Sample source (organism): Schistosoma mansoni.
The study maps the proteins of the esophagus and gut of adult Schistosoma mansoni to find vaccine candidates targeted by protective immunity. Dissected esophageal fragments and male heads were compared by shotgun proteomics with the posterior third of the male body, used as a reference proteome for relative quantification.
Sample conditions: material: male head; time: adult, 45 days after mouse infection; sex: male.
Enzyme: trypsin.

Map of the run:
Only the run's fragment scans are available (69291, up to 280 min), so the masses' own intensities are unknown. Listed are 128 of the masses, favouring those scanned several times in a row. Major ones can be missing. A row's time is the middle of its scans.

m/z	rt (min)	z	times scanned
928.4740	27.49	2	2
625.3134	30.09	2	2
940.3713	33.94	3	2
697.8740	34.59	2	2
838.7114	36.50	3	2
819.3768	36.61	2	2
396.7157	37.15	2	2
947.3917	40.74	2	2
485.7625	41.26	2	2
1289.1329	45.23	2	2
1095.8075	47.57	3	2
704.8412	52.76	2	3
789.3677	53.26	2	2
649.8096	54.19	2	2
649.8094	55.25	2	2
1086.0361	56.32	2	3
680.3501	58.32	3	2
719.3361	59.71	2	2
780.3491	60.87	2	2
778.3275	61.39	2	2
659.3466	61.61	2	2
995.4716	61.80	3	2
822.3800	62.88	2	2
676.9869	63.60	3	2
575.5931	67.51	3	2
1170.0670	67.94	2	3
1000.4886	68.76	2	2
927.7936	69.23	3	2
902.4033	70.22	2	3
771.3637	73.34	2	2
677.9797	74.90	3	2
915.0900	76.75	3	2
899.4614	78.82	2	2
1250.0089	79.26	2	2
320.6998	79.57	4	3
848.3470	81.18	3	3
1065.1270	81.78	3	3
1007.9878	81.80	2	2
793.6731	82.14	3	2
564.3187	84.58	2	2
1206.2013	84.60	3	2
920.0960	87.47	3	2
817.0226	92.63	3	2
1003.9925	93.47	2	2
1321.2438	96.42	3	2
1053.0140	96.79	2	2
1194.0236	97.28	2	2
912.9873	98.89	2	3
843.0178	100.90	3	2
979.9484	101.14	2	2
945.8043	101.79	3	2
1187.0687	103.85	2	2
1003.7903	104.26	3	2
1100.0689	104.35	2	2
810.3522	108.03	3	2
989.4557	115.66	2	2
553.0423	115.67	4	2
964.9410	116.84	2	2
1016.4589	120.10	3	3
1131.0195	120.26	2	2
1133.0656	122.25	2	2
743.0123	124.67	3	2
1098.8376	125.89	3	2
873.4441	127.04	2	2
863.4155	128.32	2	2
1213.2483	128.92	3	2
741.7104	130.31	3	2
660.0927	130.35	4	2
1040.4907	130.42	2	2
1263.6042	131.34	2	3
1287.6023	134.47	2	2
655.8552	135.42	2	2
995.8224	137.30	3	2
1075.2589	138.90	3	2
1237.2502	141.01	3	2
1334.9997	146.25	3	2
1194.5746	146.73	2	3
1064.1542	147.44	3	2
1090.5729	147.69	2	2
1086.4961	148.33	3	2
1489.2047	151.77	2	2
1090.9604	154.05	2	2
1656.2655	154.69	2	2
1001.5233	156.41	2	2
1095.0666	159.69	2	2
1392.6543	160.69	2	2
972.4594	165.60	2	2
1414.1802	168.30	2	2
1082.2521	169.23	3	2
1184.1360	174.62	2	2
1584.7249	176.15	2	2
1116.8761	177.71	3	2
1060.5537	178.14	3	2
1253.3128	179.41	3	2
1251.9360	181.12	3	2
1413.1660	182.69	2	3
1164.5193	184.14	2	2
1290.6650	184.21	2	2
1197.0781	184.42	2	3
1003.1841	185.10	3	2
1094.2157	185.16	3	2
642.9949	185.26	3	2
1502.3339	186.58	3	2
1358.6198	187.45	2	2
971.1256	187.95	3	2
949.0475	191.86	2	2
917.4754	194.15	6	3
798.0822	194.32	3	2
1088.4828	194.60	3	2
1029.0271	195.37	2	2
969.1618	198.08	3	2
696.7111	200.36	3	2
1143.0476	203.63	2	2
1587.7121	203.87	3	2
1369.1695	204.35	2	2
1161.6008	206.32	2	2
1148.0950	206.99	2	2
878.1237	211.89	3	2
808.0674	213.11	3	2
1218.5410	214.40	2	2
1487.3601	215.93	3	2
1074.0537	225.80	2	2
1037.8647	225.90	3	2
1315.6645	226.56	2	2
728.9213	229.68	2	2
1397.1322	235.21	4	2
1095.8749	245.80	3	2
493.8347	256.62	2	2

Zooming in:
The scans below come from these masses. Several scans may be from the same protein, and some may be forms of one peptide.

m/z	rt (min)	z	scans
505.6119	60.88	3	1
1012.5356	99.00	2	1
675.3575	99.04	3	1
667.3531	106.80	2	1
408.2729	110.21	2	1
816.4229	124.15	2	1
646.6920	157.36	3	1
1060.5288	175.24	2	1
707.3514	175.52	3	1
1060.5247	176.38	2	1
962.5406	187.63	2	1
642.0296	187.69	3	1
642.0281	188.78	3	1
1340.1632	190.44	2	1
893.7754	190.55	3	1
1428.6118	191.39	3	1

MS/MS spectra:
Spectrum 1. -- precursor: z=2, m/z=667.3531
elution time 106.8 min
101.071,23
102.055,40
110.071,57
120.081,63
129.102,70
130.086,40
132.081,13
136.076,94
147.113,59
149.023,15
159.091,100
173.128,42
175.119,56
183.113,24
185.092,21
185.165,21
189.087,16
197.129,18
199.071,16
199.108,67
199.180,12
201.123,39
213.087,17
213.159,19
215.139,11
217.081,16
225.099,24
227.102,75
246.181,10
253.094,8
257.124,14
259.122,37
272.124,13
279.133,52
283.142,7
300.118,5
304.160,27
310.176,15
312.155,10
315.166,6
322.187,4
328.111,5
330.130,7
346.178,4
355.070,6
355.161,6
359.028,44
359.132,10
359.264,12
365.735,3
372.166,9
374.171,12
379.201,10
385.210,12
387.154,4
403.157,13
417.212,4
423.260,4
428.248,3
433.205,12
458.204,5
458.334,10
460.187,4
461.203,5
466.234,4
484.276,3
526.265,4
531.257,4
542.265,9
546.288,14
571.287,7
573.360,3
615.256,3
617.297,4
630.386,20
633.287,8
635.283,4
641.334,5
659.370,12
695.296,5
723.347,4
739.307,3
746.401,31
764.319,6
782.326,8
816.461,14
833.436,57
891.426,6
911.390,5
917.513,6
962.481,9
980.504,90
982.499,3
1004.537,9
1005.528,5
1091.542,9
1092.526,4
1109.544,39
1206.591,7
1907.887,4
What each peak is: {"147.113": "y1", "246.181": "y2", "359.264": "y3", "458.334": "y4", "573.360": "y5", "630.386": "y6", "816.461": "y7", "917.513": "y8", "1004.537": "y9", "201.123": "b2", "129.102": "y1-H2O", "130.086": "y1-NH3", "183.113": "b2-H2O", "312.155": "b3-H2O", "173.128": "a2", "272.124": "internal GDV", "385.210": "internal GDVL", "458.204": "internal WGDV", "102.055": "immonium E", "159.091": "immonium W"}
Top candidate: LSESTWGDVLVK
Assignment confidence: 99%
Other possibilities: none in contention
Source protein: NADH-ubiquinone oxidoreductase 75 kDa subunit, mitochondrial (A0A3Q0KEP5)

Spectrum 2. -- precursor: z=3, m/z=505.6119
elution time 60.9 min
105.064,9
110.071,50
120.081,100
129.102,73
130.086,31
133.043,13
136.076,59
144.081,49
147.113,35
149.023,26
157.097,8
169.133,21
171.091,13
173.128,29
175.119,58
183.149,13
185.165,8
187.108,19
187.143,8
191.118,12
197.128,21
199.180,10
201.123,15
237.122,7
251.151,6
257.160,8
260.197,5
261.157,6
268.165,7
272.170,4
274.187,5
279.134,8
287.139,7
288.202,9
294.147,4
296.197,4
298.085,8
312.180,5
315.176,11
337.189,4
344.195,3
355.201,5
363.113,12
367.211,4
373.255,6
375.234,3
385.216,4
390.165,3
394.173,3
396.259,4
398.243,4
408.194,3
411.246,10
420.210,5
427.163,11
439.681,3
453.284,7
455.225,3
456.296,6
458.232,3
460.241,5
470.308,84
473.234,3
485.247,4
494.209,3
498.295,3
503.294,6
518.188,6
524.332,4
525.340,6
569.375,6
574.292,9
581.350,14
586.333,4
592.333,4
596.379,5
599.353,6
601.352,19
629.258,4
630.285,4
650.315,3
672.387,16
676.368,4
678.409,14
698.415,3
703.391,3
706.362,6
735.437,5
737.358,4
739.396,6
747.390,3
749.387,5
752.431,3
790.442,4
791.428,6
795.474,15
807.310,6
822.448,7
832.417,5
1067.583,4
What each peak is: {"175.119": "y1", "274.187": "y2", "373.255": "y3", "470.308": "y4", "601.352": "y5", "672.387": "y6", "832.417": "y7", "201.123": "b2", "525.340": "b5", "596.379": "b6", "257.160": "y2-NH3", "453.284": "y4-NH3", "408.194": "y7-NH3(2+)", "173.128": "a2", "268.165": "internal PVA", "296.197": "internal PVV", "355.201": "internal PVAS", "363.113": "internal C(+57.02)AM", "396.259": "internal KPVA", "133.043": "immonium C(cam)"}
Top candidate: SLKPVASC(+57.02)AMPVVR
Assignment confidence: 99%
Other possibilities: none in contention
Source protein: NADH-ubiquinone oxidoreductase 75 kDa subunit, mitochondrial (A0A3Q0KEP5)

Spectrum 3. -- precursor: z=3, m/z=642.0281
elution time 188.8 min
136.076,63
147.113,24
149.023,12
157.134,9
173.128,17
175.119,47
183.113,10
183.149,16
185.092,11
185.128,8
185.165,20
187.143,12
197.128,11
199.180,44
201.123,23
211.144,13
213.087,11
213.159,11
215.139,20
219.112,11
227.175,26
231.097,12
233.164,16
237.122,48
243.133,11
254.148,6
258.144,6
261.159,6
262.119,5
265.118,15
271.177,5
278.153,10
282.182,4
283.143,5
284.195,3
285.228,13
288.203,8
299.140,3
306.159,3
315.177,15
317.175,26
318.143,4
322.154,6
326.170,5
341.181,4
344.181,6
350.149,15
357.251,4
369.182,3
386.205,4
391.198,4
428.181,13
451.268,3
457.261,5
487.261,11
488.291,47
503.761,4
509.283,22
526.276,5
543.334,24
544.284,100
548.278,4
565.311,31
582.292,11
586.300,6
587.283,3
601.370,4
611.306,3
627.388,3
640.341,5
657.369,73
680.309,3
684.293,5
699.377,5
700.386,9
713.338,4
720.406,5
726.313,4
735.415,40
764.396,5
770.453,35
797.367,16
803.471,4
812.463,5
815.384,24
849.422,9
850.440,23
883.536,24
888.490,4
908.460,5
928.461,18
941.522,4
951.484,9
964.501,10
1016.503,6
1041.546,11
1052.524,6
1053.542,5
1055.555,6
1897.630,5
What each peak is: {"175.119": "y1", "487.261": "y4", "544.284": "y5", "657.369": "y6", "770.453": "y7", "883.536": "y8", "215.139": "b2", "815.384": "b8", "928.461": "b9", "1041.546": "b10", "526.276": "y5-H2O", "640.341": "y6-NH3", "197.128": "b2-H2O", "254.148": "b3-H2O", "611.306": "b6-H2O", "797.367": "b8-H2O", "187.143": "a2", "284.195": "internal LIG", "386.205": "internal IGTN"}
Top candidate: ITGIEDADLILLIGTNPR
Assignment confidence: 99%
Other possibilities: none in contention
Source protein: NADH-ubiquinone oxidoreductase 75 kDa subunit, mitochondrial (A0A3Q0KEP5)
Probably mixed in: TYYWFLTTDGINYLR (3+, m/z 642.65): b2 265.118, y2 288.203, b3 428.181, y3 451.268, y4 565.311, y6 735.415, y7 850.440, y8 951.484

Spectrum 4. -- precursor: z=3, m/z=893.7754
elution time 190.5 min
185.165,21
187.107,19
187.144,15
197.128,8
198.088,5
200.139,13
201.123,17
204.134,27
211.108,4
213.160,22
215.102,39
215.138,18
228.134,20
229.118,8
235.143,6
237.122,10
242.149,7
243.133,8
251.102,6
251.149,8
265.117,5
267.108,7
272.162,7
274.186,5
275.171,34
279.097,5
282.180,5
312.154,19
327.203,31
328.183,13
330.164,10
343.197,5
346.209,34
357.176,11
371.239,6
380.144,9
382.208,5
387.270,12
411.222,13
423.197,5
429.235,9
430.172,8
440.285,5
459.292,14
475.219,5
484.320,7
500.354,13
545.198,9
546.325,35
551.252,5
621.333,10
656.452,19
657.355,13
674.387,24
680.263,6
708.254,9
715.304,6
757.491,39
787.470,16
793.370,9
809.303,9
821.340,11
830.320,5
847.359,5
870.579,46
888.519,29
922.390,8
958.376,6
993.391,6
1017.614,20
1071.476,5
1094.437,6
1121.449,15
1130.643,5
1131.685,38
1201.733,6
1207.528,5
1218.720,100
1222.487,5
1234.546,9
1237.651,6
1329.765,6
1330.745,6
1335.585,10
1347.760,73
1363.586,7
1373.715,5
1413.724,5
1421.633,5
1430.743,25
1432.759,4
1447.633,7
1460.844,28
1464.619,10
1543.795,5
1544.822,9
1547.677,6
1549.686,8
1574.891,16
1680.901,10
What each peak is: {"204.134": "y2", "275.171": "y3", "346.209": "y4", "459.292": "y5", "546.325": "y6", "674.387": "y7", "787.470": "y8", "888.519": "y9", "1130.643": "y11", "1373.715": "y13", "1430.743": "y14", "1680.901": "y16", "215.102": "b2", "328.183": "b3", "429.235": "b4", "1421.633": "b12", "1549.686": "b13", "657.355": "y7-NH3", "621.333": "y12-NH3(2+)", "1413.724": "y14-NH3", "411.222": "b4-H2O", "187.107": "a2", "272.162": "internal SLA", "312.154": "internal DLT-H2O", "330.164": "internal DLT", "343.197": "internal TLQ", "357.176": "internal DQL", "380.144": "internal TYD", "423.197": "internal HLGD", "430.172": "internal YEH", "545.198": "internal DYEH"}
Top candidate: VDLTYDYEHLGDQLETLQSLAAGK
Assignment confidence: 99%
Other possibilities: none in contention
Source protein: NADH-ubiquinone oxidoreductase 75 kDa subunit, mitochondrial (A0A3Q0KEP5)

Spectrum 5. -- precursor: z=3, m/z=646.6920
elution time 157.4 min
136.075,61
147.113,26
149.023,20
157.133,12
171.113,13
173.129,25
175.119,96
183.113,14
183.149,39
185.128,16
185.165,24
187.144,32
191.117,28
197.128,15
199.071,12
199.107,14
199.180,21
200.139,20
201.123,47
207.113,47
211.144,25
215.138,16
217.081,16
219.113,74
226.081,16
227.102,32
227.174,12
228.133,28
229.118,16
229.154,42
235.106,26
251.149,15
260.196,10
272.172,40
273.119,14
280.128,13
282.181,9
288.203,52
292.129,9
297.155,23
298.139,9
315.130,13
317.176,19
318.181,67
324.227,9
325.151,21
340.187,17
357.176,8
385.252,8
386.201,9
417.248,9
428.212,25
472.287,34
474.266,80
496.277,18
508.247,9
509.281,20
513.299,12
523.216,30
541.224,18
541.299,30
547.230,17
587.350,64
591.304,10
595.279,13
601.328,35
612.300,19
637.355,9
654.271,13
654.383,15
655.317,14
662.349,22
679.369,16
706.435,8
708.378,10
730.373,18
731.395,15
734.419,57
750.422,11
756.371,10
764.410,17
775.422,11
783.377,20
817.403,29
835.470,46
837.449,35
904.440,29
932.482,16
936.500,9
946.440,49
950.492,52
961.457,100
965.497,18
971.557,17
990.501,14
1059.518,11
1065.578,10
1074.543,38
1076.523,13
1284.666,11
What each peak is: {"175.119": "y1", "272.172": "y2", "385.252": "y3", "472.287": "y4", "601.328": "y5", "730.373": "y6", "817.403": "y7", "904.440": "y8", "961.457": "y9", "1074.543": "y10", "185.128": "b2", "428.212": "b4", "541.299": "b5", "654.383": "b6", "228.133": "y4-NH3(2+)", "357.176": "y6-NH3(2+)", "637.355": "b6-NH3", "157.133": "a2", "513.299": "a5", "315.130": "internal AEN", "324.227": "internal LLP"}
Top candidate: IAENLLPILGSSEESIPR
Assignment confidence: 99%
Other possibilities: none in contention
Source protein: NADH-ubiquinone oxidoreductase 75 kDa subunit, mitochondrial (A0A3Q0KEP5)

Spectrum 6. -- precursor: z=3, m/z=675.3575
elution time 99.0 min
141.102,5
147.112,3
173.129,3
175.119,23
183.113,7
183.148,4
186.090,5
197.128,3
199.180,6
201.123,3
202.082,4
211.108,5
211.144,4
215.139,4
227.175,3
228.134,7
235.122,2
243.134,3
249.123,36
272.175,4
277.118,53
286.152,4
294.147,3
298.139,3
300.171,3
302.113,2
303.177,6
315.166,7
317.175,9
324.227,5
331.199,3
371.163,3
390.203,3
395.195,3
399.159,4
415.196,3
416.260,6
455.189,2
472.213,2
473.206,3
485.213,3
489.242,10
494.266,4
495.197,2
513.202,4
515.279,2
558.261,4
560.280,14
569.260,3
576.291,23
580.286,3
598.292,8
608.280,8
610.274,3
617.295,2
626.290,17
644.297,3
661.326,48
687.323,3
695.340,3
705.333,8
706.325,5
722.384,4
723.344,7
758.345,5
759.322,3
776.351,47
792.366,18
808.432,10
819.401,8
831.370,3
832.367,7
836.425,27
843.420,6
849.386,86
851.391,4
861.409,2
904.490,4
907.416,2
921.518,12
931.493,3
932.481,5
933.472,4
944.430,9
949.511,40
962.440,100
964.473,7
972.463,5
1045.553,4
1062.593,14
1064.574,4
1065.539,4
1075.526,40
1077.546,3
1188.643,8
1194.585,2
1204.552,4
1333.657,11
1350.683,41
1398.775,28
What each peak is: {"175.119": "y1", "303.177": "y2", "416.260": "y3", "576.291": "y4", "705.333": "y5", "792.366": "y6", "849.386": "y7", "1188.643": "y10", "1398.775": "y12", "228.134": "b2", "315.166": "b3", "626.290": "b6", "723.344": "b7", "836.425": "b8", "949.511": "b9", "1062.593": "b10", "286.152": "y2-NH3", "687.323": "y5-H2O", "831.370": "y7-H2O", "832.367": "y7-NH3", "211.108": "b2-NH3", "298.139": "b3-NH3", "608.280": "b6-H2O", "819.401": "b8-NH3", "931.493": "b9-H2O", "932.481": "b9-NH3", "598.292": "a6", "808.432": "a8", "921.518": "a9", "324.227": "internal PII", "399.159": "internal SSSH"}
Top candidate: LNSSSHPIIILGSEC(+57.02)LQR
Assignment confidence: 99%
Other possibilities: none in contention
Source protein: NADH-ubiquinone oxidoreductase 75 kDa subunit, mitochondrial (A0A3Q0KEP5)
Probably mixed in: FEIWDTAGQER (2+, m/z 676.32): b2 277.118, b3 390.203, y4 489.242, y5 560.280, y6 661.326, y7 776.351, y10 1204.552

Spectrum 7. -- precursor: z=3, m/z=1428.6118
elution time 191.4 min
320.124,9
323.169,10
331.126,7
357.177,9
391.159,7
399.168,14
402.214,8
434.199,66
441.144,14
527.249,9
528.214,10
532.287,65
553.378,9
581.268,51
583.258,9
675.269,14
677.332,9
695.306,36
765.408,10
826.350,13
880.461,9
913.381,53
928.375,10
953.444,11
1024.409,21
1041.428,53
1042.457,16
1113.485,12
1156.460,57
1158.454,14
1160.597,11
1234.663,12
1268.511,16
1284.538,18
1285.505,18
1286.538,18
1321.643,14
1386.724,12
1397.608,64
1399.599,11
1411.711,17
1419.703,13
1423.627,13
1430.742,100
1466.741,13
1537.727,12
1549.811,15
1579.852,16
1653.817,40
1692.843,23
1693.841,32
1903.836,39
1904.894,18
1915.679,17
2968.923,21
What each peak is: {"434.199": "y4", "581.268": "y5", "695.306": "y6", "826.350": "y7", "913.381": "y8", "1041.428": "y9", "1156.460": "y10", "1284.538": "y11", "1397.608": "y12", "1024.409": "y9-NH3", "399.168": "b4-H2O", "528.214": "b5-H2O", "675.269": "b6-H2O", "331.126": "internal DQS", "357.177": "internal DLQ"}
Top candidate: EGVMEFLLVNHPLDC(+57.02)PIC(+57.02)DQGGEC(+57.02)DLQDQSMNFGSDR selected as M+1
Assignment confidence: 70%
Other possibilities: EGVMEFLLVN(+0.98)HPLDC(+57.02)PIC(+57.02)DQGGEC(+57.02)DLQDQSMNFGSDR (15%)
Deamidation and a 13C precursor both add about 1 Da.
Source protein: NADH-ubiquinone oxidoreductase 75 kDa subunit, mitochondrial (A0A3Q0KEP5)

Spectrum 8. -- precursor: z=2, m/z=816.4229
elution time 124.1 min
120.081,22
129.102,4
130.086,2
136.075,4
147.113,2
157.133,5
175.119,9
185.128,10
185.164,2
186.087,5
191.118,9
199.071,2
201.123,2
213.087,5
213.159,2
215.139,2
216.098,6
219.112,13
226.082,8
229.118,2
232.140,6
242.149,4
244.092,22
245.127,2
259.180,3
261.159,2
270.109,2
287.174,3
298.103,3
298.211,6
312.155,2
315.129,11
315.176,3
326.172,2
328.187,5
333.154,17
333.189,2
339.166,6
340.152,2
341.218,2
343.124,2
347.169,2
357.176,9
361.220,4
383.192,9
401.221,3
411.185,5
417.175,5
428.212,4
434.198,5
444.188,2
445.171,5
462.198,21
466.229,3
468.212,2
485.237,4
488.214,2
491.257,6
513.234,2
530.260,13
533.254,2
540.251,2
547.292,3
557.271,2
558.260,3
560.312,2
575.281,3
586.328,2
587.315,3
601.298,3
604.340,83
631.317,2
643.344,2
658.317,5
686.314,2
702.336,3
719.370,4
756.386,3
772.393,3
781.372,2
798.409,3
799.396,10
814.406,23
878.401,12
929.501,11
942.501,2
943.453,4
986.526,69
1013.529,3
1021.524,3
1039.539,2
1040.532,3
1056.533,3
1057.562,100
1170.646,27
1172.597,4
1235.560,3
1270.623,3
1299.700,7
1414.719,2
What each peak is: {"175.119": "y1", "232.140": "y2", "333.189": "y3", "491.257": "y5", "604.340": "y6", "719.370": "y7", "929.501": "y9", "986.526": "y10", "1057.562": "y11", "1170.646": "y12", "1299.700": "y13", "219.112": "b2", "333.154": "b3", "462.198": "b4", "575.281": "b5", "315.176": "y3-H2O", "586.328": "y6-H2O", "587.315": "y6-NH3", "702.336": "y7-NH3", "1040.532": "y11-NH3", "444.188": "b4-H2O", "445.171": "b4-NH3", "557.271": "b5-H2O", "558.260": "b5-NH3", "686.314": "b7-NH3", "798.409": "b8-H2O", "799.396": "b8-NH3", "191.118": "a2", "157.133": "internal IA-CO", "185.128": "internal IA", "186.087": "internal AN", "201.123": "internal DL-CO", "213.087": "internal PD", "216.098": "internal NE-CO", "226.082": "internal NE-H2O", "229.118": "internal DL", "242.149": "internal IAG", "244.092": "internal NE", "315.129": "internal ANE", "326.172": "internal IPD", "339.166": "internal NEI-H2O", "357.176": "internal NEI", "383.192": "internal GIPD", "428.212": "internal ANEI", "120.081": "immonium F"}
Top candidate: FANEIAGIPDLGTTGR
Assignment confidence: 99%
Other possibilities: none in contention
Source protein: NADH-ubiquinone oxidoreductase 75 kDa subunit, mitochondrial (A0A3Q0KEP5)

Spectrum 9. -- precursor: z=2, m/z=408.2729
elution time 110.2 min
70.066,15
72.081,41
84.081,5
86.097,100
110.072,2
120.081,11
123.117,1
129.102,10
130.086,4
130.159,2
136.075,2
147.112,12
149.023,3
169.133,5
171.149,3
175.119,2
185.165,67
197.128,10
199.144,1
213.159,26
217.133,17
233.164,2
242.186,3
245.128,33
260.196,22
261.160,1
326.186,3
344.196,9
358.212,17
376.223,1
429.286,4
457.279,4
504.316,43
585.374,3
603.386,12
What each peak is: {"147.112": "y1", "260.196": "y2", "504.316": "y4", "603.386": "y5", "213.159": "b2", "129.102": "y1-H2O", "130.086": "y1-NH3", "242.186": "y2-H2O", "185.165": "a2", "169.133": "internal VP-CO", "171.149": "internal VV-CO", "197.128": "internal VP", "199.144": "internal VV", "217.133": "internal PF-CO", "233.164": "internal FL-CO", "245.128": "internal PF", "261.160": "internal FL", "344.196": "internal VPF", "358.212": "internal PFL", "457.279": "internal VPFL", "70.066": "immonium P", "72.081": "immonium V", "84.081": "immonium K-NH3", "86.097": "immonium L/I", "120.081": "immonium F"}
Top candidate: LVVPFLK
Assignment confidence: 60%
Other possibilities: none in contention
Source protein: NADH-ubiquinone oxidoreductase 75 kDa subunit, mitochondrial (A0A3Q0KEP5), if the peptide is right

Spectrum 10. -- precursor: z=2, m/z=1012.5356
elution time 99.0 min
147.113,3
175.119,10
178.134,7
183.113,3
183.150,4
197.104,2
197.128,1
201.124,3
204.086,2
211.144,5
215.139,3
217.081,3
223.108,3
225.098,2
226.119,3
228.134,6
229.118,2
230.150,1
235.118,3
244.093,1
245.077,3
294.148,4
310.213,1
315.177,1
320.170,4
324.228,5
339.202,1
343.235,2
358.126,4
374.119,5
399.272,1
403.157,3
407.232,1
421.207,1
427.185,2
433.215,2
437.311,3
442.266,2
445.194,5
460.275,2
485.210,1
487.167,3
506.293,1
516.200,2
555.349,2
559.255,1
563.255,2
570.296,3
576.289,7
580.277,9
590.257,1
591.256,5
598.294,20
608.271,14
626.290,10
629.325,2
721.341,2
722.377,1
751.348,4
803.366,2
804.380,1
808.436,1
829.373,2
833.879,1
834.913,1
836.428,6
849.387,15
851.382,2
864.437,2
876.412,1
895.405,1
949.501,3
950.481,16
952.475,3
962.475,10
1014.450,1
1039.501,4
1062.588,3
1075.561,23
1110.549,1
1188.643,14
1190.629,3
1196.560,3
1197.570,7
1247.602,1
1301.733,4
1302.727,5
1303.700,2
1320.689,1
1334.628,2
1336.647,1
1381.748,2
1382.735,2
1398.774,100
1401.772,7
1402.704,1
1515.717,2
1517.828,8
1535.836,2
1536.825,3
The same neutral mass as scan 6, in a different charge state and at about the same time. Shared peaks include that scan's b8, b9, b10, y1, y4, y7, y10 and y12.
What each peak is: {"175.119": "y1", "576.289": "y4", "849.387": "y7", "962.475": "y8", "1075.561": "y9", "1188.643": "y10", "1301.733": "y11", "1398.774": "y12", "1535.836": "y13", "228.134": "b2", "626.290": "b6", "836.428": "b8", "949.501": "b9", "1062.588": "b10", "1381.748": "y12-NH3", "1517.828": "y13-H2O", "608.271": "b6-H2O", "1302.727": "b13-NH3", "598.294": "a6", "808.436": "a8", "183.150": "internal PI-CO", "197.104": "internal SH-CO", "211.144": "internal PI", "217.081": "internal SE", "225.098": "internal SH", "235.118": "internal HP", "324.228": "internal PII", "437.311": "internal PIII"}
Top candidate: LNSSSHPIIILGSEC(+57.02)LQR
Assignment confidence: 99%
Other possibilities: none in contention
Source protein: NADH-ubiquinone oxidoreductase 75 kDa subunit, mitochondrial (A0A3Q0KEP5)

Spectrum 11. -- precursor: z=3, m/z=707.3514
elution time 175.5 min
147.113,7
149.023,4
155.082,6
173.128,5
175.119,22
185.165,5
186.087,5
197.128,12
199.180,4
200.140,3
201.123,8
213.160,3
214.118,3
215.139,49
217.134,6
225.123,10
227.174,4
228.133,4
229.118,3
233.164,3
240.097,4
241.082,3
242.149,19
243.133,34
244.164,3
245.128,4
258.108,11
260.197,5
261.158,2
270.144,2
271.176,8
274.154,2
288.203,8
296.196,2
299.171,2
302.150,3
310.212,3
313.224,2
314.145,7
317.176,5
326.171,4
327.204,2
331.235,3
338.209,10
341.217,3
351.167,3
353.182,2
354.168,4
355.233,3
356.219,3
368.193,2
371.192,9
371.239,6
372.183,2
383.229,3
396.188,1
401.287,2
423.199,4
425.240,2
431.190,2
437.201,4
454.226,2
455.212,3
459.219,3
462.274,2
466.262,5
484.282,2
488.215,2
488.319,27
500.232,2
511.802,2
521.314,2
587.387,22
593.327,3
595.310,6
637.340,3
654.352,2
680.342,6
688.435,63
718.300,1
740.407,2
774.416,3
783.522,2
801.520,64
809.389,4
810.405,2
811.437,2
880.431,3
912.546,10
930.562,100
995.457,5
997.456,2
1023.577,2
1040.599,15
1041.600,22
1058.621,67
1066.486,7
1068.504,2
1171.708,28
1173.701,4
What each peak is: {"147.113": "y1", "260.197": "y2", "331.235": "y3", "462.274": "y4", "680.342": "y6", "809.389": "y7", "880.431": "y8", "995.457": "y9", "1066.486": "y10", "186.087": "b2", "314.145": "b3", "654.352": "b7", "313.224": "y3-H2O", "396.188": "b4-NH3"}
Top candidate: ANQVAGLVGPFADAESMMALK
Assignment confidence: 90%
Other possibilities: none in contention
Source protein: NADH-ubiquinone oxidoreductase 75 kDa subunit, mitochondrial (A0A3Q0KEP5)

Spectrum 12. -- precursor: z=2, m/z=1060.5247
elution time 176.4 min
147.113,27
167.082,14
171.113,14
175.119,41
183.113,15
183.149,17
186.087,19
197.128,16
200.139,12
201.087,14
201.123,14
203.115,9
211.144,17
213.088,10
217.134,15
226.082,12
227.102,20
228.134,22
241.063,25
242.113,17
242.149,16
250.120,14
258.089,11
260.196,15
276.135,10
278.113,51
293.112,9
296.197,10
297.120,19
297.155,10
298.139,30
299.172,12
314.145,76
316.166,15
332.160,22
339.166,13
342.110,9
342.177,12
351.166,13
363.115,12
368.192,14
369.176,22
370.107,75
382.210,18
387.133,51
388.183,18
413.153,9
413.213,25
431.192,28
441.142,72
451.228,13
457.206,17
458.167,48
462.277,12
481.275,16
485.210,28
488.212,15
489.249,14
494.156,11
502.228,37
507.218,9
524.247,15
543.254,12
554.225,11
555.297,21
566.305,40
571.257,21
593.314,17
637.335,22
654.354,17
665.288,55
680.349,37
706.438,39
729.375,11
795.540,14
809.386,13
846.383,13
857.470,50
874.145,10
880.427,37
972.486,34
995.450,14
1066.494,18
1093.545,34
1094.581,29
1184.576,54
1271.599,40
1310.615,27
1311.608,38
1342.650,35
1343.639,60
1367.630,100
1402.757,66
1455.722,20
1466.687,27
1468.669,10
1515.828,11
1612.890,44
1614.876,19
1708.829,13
The same neutral mass as scan 11, at another charge. The peaks in common include scan 11's y1, y2, y4, y6, y7, y8, y9 and y10.
What each peak is: {"147.113": "y1", "260.196": "y2", "462.277": "y4", "593.314": "y5", "680.349": "y6", "809.386": "y7", "880.427": "y8", "995.450": "y9", "1066.494": "y10", "1310.615": "y12", "1367.630": "y13", "1466.687": "y14", "186.087": "b2", "314.145": "b3", "413.213": "b4", "654.354": "b7", "297.120": "b3-NH3", "524.247": "b6-NH3", "637.335": "b7-NH3", "228.134": "internal VAG", "242.149": "internal AGL", "299.172": "internal QVA", "316.166": "internal PFA", "342.177": "internal NQV", "431.192": "internal PFAD", "502.228": "internal PFADA", "1311.608": "y12 iso1"}
Top candidate: ANQVAGLVGPFADAESMMALK
Assignment confidence: 99%
Other possibilities: none in contention
Source protein: NADH-ubiquinone oxidoreductase 75 kDa subunit, mitochondrial (A0A3Q0KEP5)

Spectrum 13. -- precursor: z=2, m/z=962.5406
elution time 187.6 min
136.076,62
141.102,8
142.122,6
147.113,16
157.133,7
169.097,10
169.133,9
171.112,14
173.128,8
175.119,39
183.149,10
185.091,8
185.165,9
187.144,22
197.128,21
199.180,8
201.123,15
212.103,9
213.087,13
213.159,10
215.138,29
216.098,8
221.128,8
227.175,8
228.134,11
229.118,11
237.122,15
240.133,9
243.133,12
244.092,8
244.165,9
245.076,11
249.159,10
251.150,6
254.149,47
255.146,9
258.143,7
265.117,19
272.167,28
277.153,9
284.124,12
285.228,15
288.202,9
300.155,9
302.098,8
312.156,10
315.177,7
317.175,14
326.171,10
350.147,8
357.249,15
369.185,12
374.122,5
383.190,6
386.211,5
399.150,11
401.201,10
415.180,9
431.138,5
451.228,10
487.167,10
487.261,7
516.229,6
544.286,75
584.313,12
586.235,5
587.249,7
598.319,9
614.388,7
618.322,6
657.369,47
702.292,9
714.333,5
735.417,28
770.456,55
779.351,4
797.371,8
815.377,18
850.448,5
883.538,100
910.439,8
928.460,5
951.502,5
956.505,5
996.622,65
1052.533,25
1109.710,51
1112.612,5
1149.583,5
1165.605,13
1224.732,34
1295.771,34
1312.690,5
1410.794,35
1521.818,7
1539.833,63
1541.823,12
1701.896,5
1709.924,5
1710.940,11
Same neutral mass as scan 3, at another charge. The peaks in common include that scan's b8, b9, y1, y4, y5, y6, y7 and y8.
What each peak is: {"175.119": "y1", "272.167": "y2", "386.211": "y3", "487.261": "y4", "544.286": "y5", "657.369": "y6", "770.456": "y7", "883.538": "y8", "996.622": "y9", "1109.710": "y10", "1224.732": "y11", "1295.771": "y12", "1410.794": "y13", "1539.833": "y14", "1709.924": "y16", "215.138": "b2", "815.377": "b8", "928.460": "b9", "255.146": "y2-NH3", "369.185": "y3-NH3", "1521.818": "y14-H2O", "197.128": "b2-H2O", "254.149": "b3-H2O", "797.371": "b8-H2O", "910.439": "b9-H2O", "187.144": "a2", "244.165": "a3", "171.112": "internal GI", "199.180": "internal LI-CO", "201.123": "internal DL-CO", "212.103": "internal NP", "216.098": "internal TN", "227.175": "internal LI", "229.118": "internal DL", "243.133": "internal IE", "245.076": "internal ED", "300.155": "internal GIE", "302.098": "internal DAD", "401.201": "internal TGIE", "415.180": "internal GIED", "431.138": "internal EDAD"}
Top candidate: ITGIEDADLILLIGTNPR
Assignment confidence: 99%
Other possibilities: none in contention
Source protein: NADH-ubiquinone oxidoreductase 75 kDa subunit, mitochondrial (A0A3Q0KEP5)

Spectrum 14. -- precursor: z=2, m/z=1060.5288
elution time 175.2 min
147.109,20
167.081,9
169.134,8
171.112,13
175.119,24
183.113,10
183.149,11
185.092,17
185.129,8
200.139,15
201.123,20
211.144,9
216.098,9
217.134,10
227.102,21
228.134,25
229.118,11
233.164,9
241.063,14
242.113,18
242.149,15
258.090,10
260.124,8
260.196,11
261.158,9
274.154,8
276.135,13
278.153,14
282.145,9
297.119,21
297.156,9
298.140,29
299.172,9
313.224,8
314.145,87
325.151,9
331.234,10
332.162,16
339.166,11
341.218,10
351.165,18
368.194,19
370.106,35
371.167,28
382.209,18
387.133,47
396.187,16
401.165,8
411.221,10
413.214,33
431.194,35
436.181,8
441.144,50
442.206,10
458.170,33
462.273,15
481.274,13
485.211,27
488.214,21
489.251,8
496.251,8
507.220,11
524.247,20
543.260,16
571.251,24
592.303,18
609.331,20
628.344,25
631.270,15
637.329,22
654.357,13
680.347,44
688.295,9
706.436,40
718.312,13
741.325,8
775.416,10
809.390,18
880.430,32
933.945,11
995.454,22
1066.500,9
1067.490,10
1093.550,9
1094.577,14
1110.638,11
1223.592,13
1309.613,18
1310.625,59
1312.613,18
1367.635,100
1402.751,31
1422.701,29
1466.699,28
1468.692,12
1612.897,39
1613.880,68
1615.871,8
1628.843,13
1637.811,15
Same precursor as scan 12. Shared peaks include that scan's y4, y6, y7, y8, y9, y10, y13 and y14.
What each peak is: {"260.196": "y2", "331.234": "y3", "462.273": "y4", "680.347": "y6", "809.390": "y7", "880.430": "y8", "995.454": "y9", "1066.500": "y10", "1367.635": "y13", "1466.699": "y14", "314.145": "b3", "413.214": "b4", "654.357": "b7", "313.224": "y3-H2O", "297.119": "b3-NH3", "396.187": "b4-NH3", "524.247": "b6-NH3", "637.329": "b7-NH3", "1422.701": "b15-H2O", "228.134": "internal VAG", "242.149": "internal AGL", "299.172": "internal QVA", "341.218": "internal VAGL", "431.194": "internal PFAD", "631.270": "internal PFADAE"}
Top candidate: ANQVAGLVGPFADAESMMALK
Assignment confidence: 99%
Other possibilities: none in contention
Source protein: NADH-ubiquinone oxidoreductase 75 kDa subunit, mitochondrial (A0A3Q0KEP5)

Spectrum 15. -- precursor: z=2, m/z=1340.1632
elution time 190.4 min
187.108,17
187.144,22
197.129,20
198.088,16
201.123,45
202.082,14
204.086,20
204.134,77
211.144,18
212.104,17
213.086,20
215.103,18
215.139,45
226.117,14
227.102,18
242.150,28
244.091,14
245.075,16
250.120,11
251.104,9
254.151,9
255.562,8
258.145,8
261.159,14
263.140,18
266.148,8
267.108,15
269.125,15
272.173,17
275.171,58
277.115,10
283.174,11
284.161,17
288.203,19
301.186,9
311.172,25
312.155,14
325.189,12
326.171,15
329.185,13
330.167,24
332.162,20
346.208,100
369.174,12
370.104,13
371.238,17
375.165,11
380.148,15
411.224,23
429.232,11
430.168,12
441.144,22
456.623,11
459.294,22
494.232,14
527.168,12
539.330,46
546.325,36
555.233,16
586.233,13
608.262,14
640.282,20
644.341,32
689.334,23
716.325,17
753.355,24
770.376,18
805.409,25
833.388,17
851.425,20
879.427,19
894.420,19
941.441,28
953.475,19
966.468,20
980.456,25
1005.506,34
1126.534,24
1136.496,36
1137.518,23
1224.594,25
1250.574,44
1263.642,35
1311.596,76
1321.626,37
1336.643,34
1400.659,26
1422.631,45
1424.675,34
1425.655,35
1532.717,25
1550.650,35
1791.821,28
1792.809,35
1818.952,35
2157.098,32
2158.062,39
The same neutral mass as scan 4, at another charge and at about the same time. The peaks in common include scan 4's b2, b4, y2, y3, y4, y5 and y6.
What each peak is: {"204.134": "y2", "275.171": "y3", "346.208": "y4", "459.294": "y5", "546.325": "y6", "215.103": "b2", "429.232": "b4", "1136.496": "b9", "1791.821": "b15", "258.145": "y3-NH3", "329.185": "y4-NH3", "1224.594": "y22-NH3(2+)", "411.224": "b4-H2O", "187.108": "a2", "312.155": "internal DLT-H2O", "330.167": "internal DLT", "380.148": "internal TYD", "1792.809": "b15 iso1"}
Top candidate: VDLTYDYEHLGDQLETLQSLAAGK
Assignment confidence: 90%
Other possibilities: none in contention
Source protein: NADH-ubiquinone oxidoreductase 75 kDa subunit, mitochondrial (A0A3Q0KEP5)

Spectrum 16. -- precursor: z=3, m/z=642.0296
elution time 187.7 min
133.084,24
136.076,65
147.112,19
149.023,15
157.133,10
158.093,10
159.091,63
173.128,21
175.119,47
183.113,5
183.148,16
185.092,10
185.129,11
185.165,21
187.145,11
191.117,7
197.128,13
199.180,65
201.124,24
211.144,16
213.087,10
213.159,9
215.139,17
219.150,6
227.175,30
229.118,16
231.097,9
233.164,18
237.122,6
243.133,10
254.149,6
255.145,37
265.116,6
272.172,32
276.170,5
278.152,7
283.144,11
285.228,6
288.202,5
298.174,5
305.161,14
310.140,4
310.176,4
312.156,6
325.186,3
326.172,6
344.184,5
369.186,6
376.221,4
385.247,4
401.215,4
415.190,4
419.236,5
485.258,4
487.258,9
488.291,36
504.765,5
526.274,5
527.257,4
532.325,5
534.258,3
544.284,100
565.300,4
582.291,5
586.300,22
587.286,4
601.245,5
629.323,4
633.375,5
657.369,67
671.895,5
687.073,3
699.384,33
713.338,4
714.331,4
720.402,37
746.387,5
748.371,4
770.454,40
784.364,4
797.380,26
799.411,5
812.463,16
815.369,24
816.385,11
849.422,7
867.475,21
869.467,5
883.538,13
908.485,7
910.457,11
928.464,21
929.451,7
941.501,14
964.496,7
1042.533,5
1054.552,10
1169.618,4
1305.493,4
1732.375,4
Same neutral mass as scan 13, in a different charge state and at about the same time. Recurring here: that scan's b9, y1, y2, y4, y5, y6, y7 and y8.
What each peak is: {"175.119": "y1", "272.172": "y2", "487.258": "y4", "544.284": "y5", "657.369": "y6", "770.454": "y7", "883.538": "y8", "215.139": "b2", "385.247": "b4", "629.323": "b6", "815.369": "b8", "928.464": "b9", "158.093": "y1-NH3", "255.145": "y2-NH3", "369.186": "y3-NH3", "526.274": "y5-H2O", "527.257": "y5-NH3", "197.128": "b2-H2O", "254.149": "b3-H2O", "797.380": "b8-H2O", "910.457": "b9-H2O", "187.145": "a2"}
Top candidate: ITGIEDADLILLIGTNPR
Assignment confidence: 99%
Other possibilities: none in contention
Source protein: NADH-ubiquinone oxidoreductase 75 kDa subunit, mitochondrial (A0A3Q0KEP5)

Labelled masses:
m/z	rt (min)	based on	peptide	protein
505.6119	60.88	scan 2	SLKPVASC(+57.02)AMPVVR	NADH-ubiquinone oxidoreductase 75 kDa subunit, mitochondrial (A0A3Q0KEP5)
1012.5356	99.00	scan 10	LNSSSHPIIILGSEC(+57.02)LQR	NADH-ubiquinone oxidoreductase 75 kDa subunit, mitochondrial (A0A3Q0KEP5)
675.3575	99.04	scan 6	LNSSSHPIIILGSEC(+57.02)LQR	NADH-ubiquinone oxidoreductase 75 kDa subunit, mitochondrial (A0A3Q0KEP5)
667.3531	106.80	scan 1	LSESTWGDVLVK	NADH-ubiquinone oxidoreductase 75 kDa subunit, mitochondrial (A0A3Q0KEP5)
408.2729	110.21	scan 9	LVVPFLK (uncertain)	NADH-ubiquinone oxidoreductase 75 kDa subunit, mitochondrial (A0A3Q0KEP5), if the peptide is right
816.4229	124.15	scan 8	FANEIAGIPDLGTTGR	NADH-ubiquinone oxidoreductase 75 kDa subunit, mitochondrial (A0A3Q0KEP5)
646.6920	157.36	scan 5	IAENLLPILGSSEESIPR	NADH-ubiquinone oxidoreductase 75 kDa subunit, mitochondrial (A0A3Q0KEP5)
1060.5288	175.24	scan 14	ANQVAGLVGPFADAESMMALK	NADH-ubiquinone oxidoreductase 75 kDa subunit, mitochondrial (A0A3Q0KEP5)
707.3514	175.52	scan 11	ANQVAGLVGPFADAESMMALK	NADH-ubiquinone oxidoreductase 75 kDa subunit, mitochondrial (A0A3Q0KEP5)
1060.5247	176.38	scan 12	ANQVAGLVGPFADAESMMALK	NADH-ubiquinone oxidoreductase 75 kDa subunit, mitochondrial (A0A3Q0KEP5)
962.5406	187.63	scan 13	ITGIEDADLILLIGTNPR	NADH-ubiquinone oxidoreductase 75 kDa subunit, mitochondrial (A0A3Q0KEP5)
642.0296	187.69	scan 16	ITGIEDADLILLIGTNPR	NADH-ubiquinone oxidoreductase 75 kDa subunit, mitochondrial (A0A3Q0KEP5)
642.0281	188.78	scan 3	ITGIEDADLILLIGTNPR	NADH-ubiquinone oxidoreductase 75 kDa subunit, mitochondrial (A0A3Q0KEP5)
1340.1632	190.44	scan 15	VDLTYDYEHLGDQLETLQSLAAGK	NADH-ubiquinone oxidoreductase 75 kDa subunit, mitochondrial (A0A3Q0KEP5)
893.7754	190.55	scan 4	VDLTYDYEHLGDQLETLQSLAAGK	NADH-ubiquinone oxidoreductase 75 kDa subunit, mitochondrial (A0A3Q0KEP5)
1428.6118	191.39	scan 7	EGVMEFLLVNHPLDC(+57.02)PIC(+57.02)DQGGEC(+57.02)DLQDQSMNFGSDR selected as M+1 (uncertain)	NADH-ubiquinone oxidoreductase 75 kDa subunit, mitochondrial (A0A3Q0KEP5)

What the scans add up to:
- Scans 1, 2, 3, 4, 5, 6, 7, 8, 10, 11, 12, 13, 14, 15 and 16: 9 peptides of NADH-ubiquinone oxidoreductase 75 kDa subunit, mitochondrial (A0A3Q0KEP5). These scans cover residues 120-133, 149-185, 224-239, 352-402, 436-453, 481-504 and 511-528 of its 767 residues. Scan 9 may belong here too.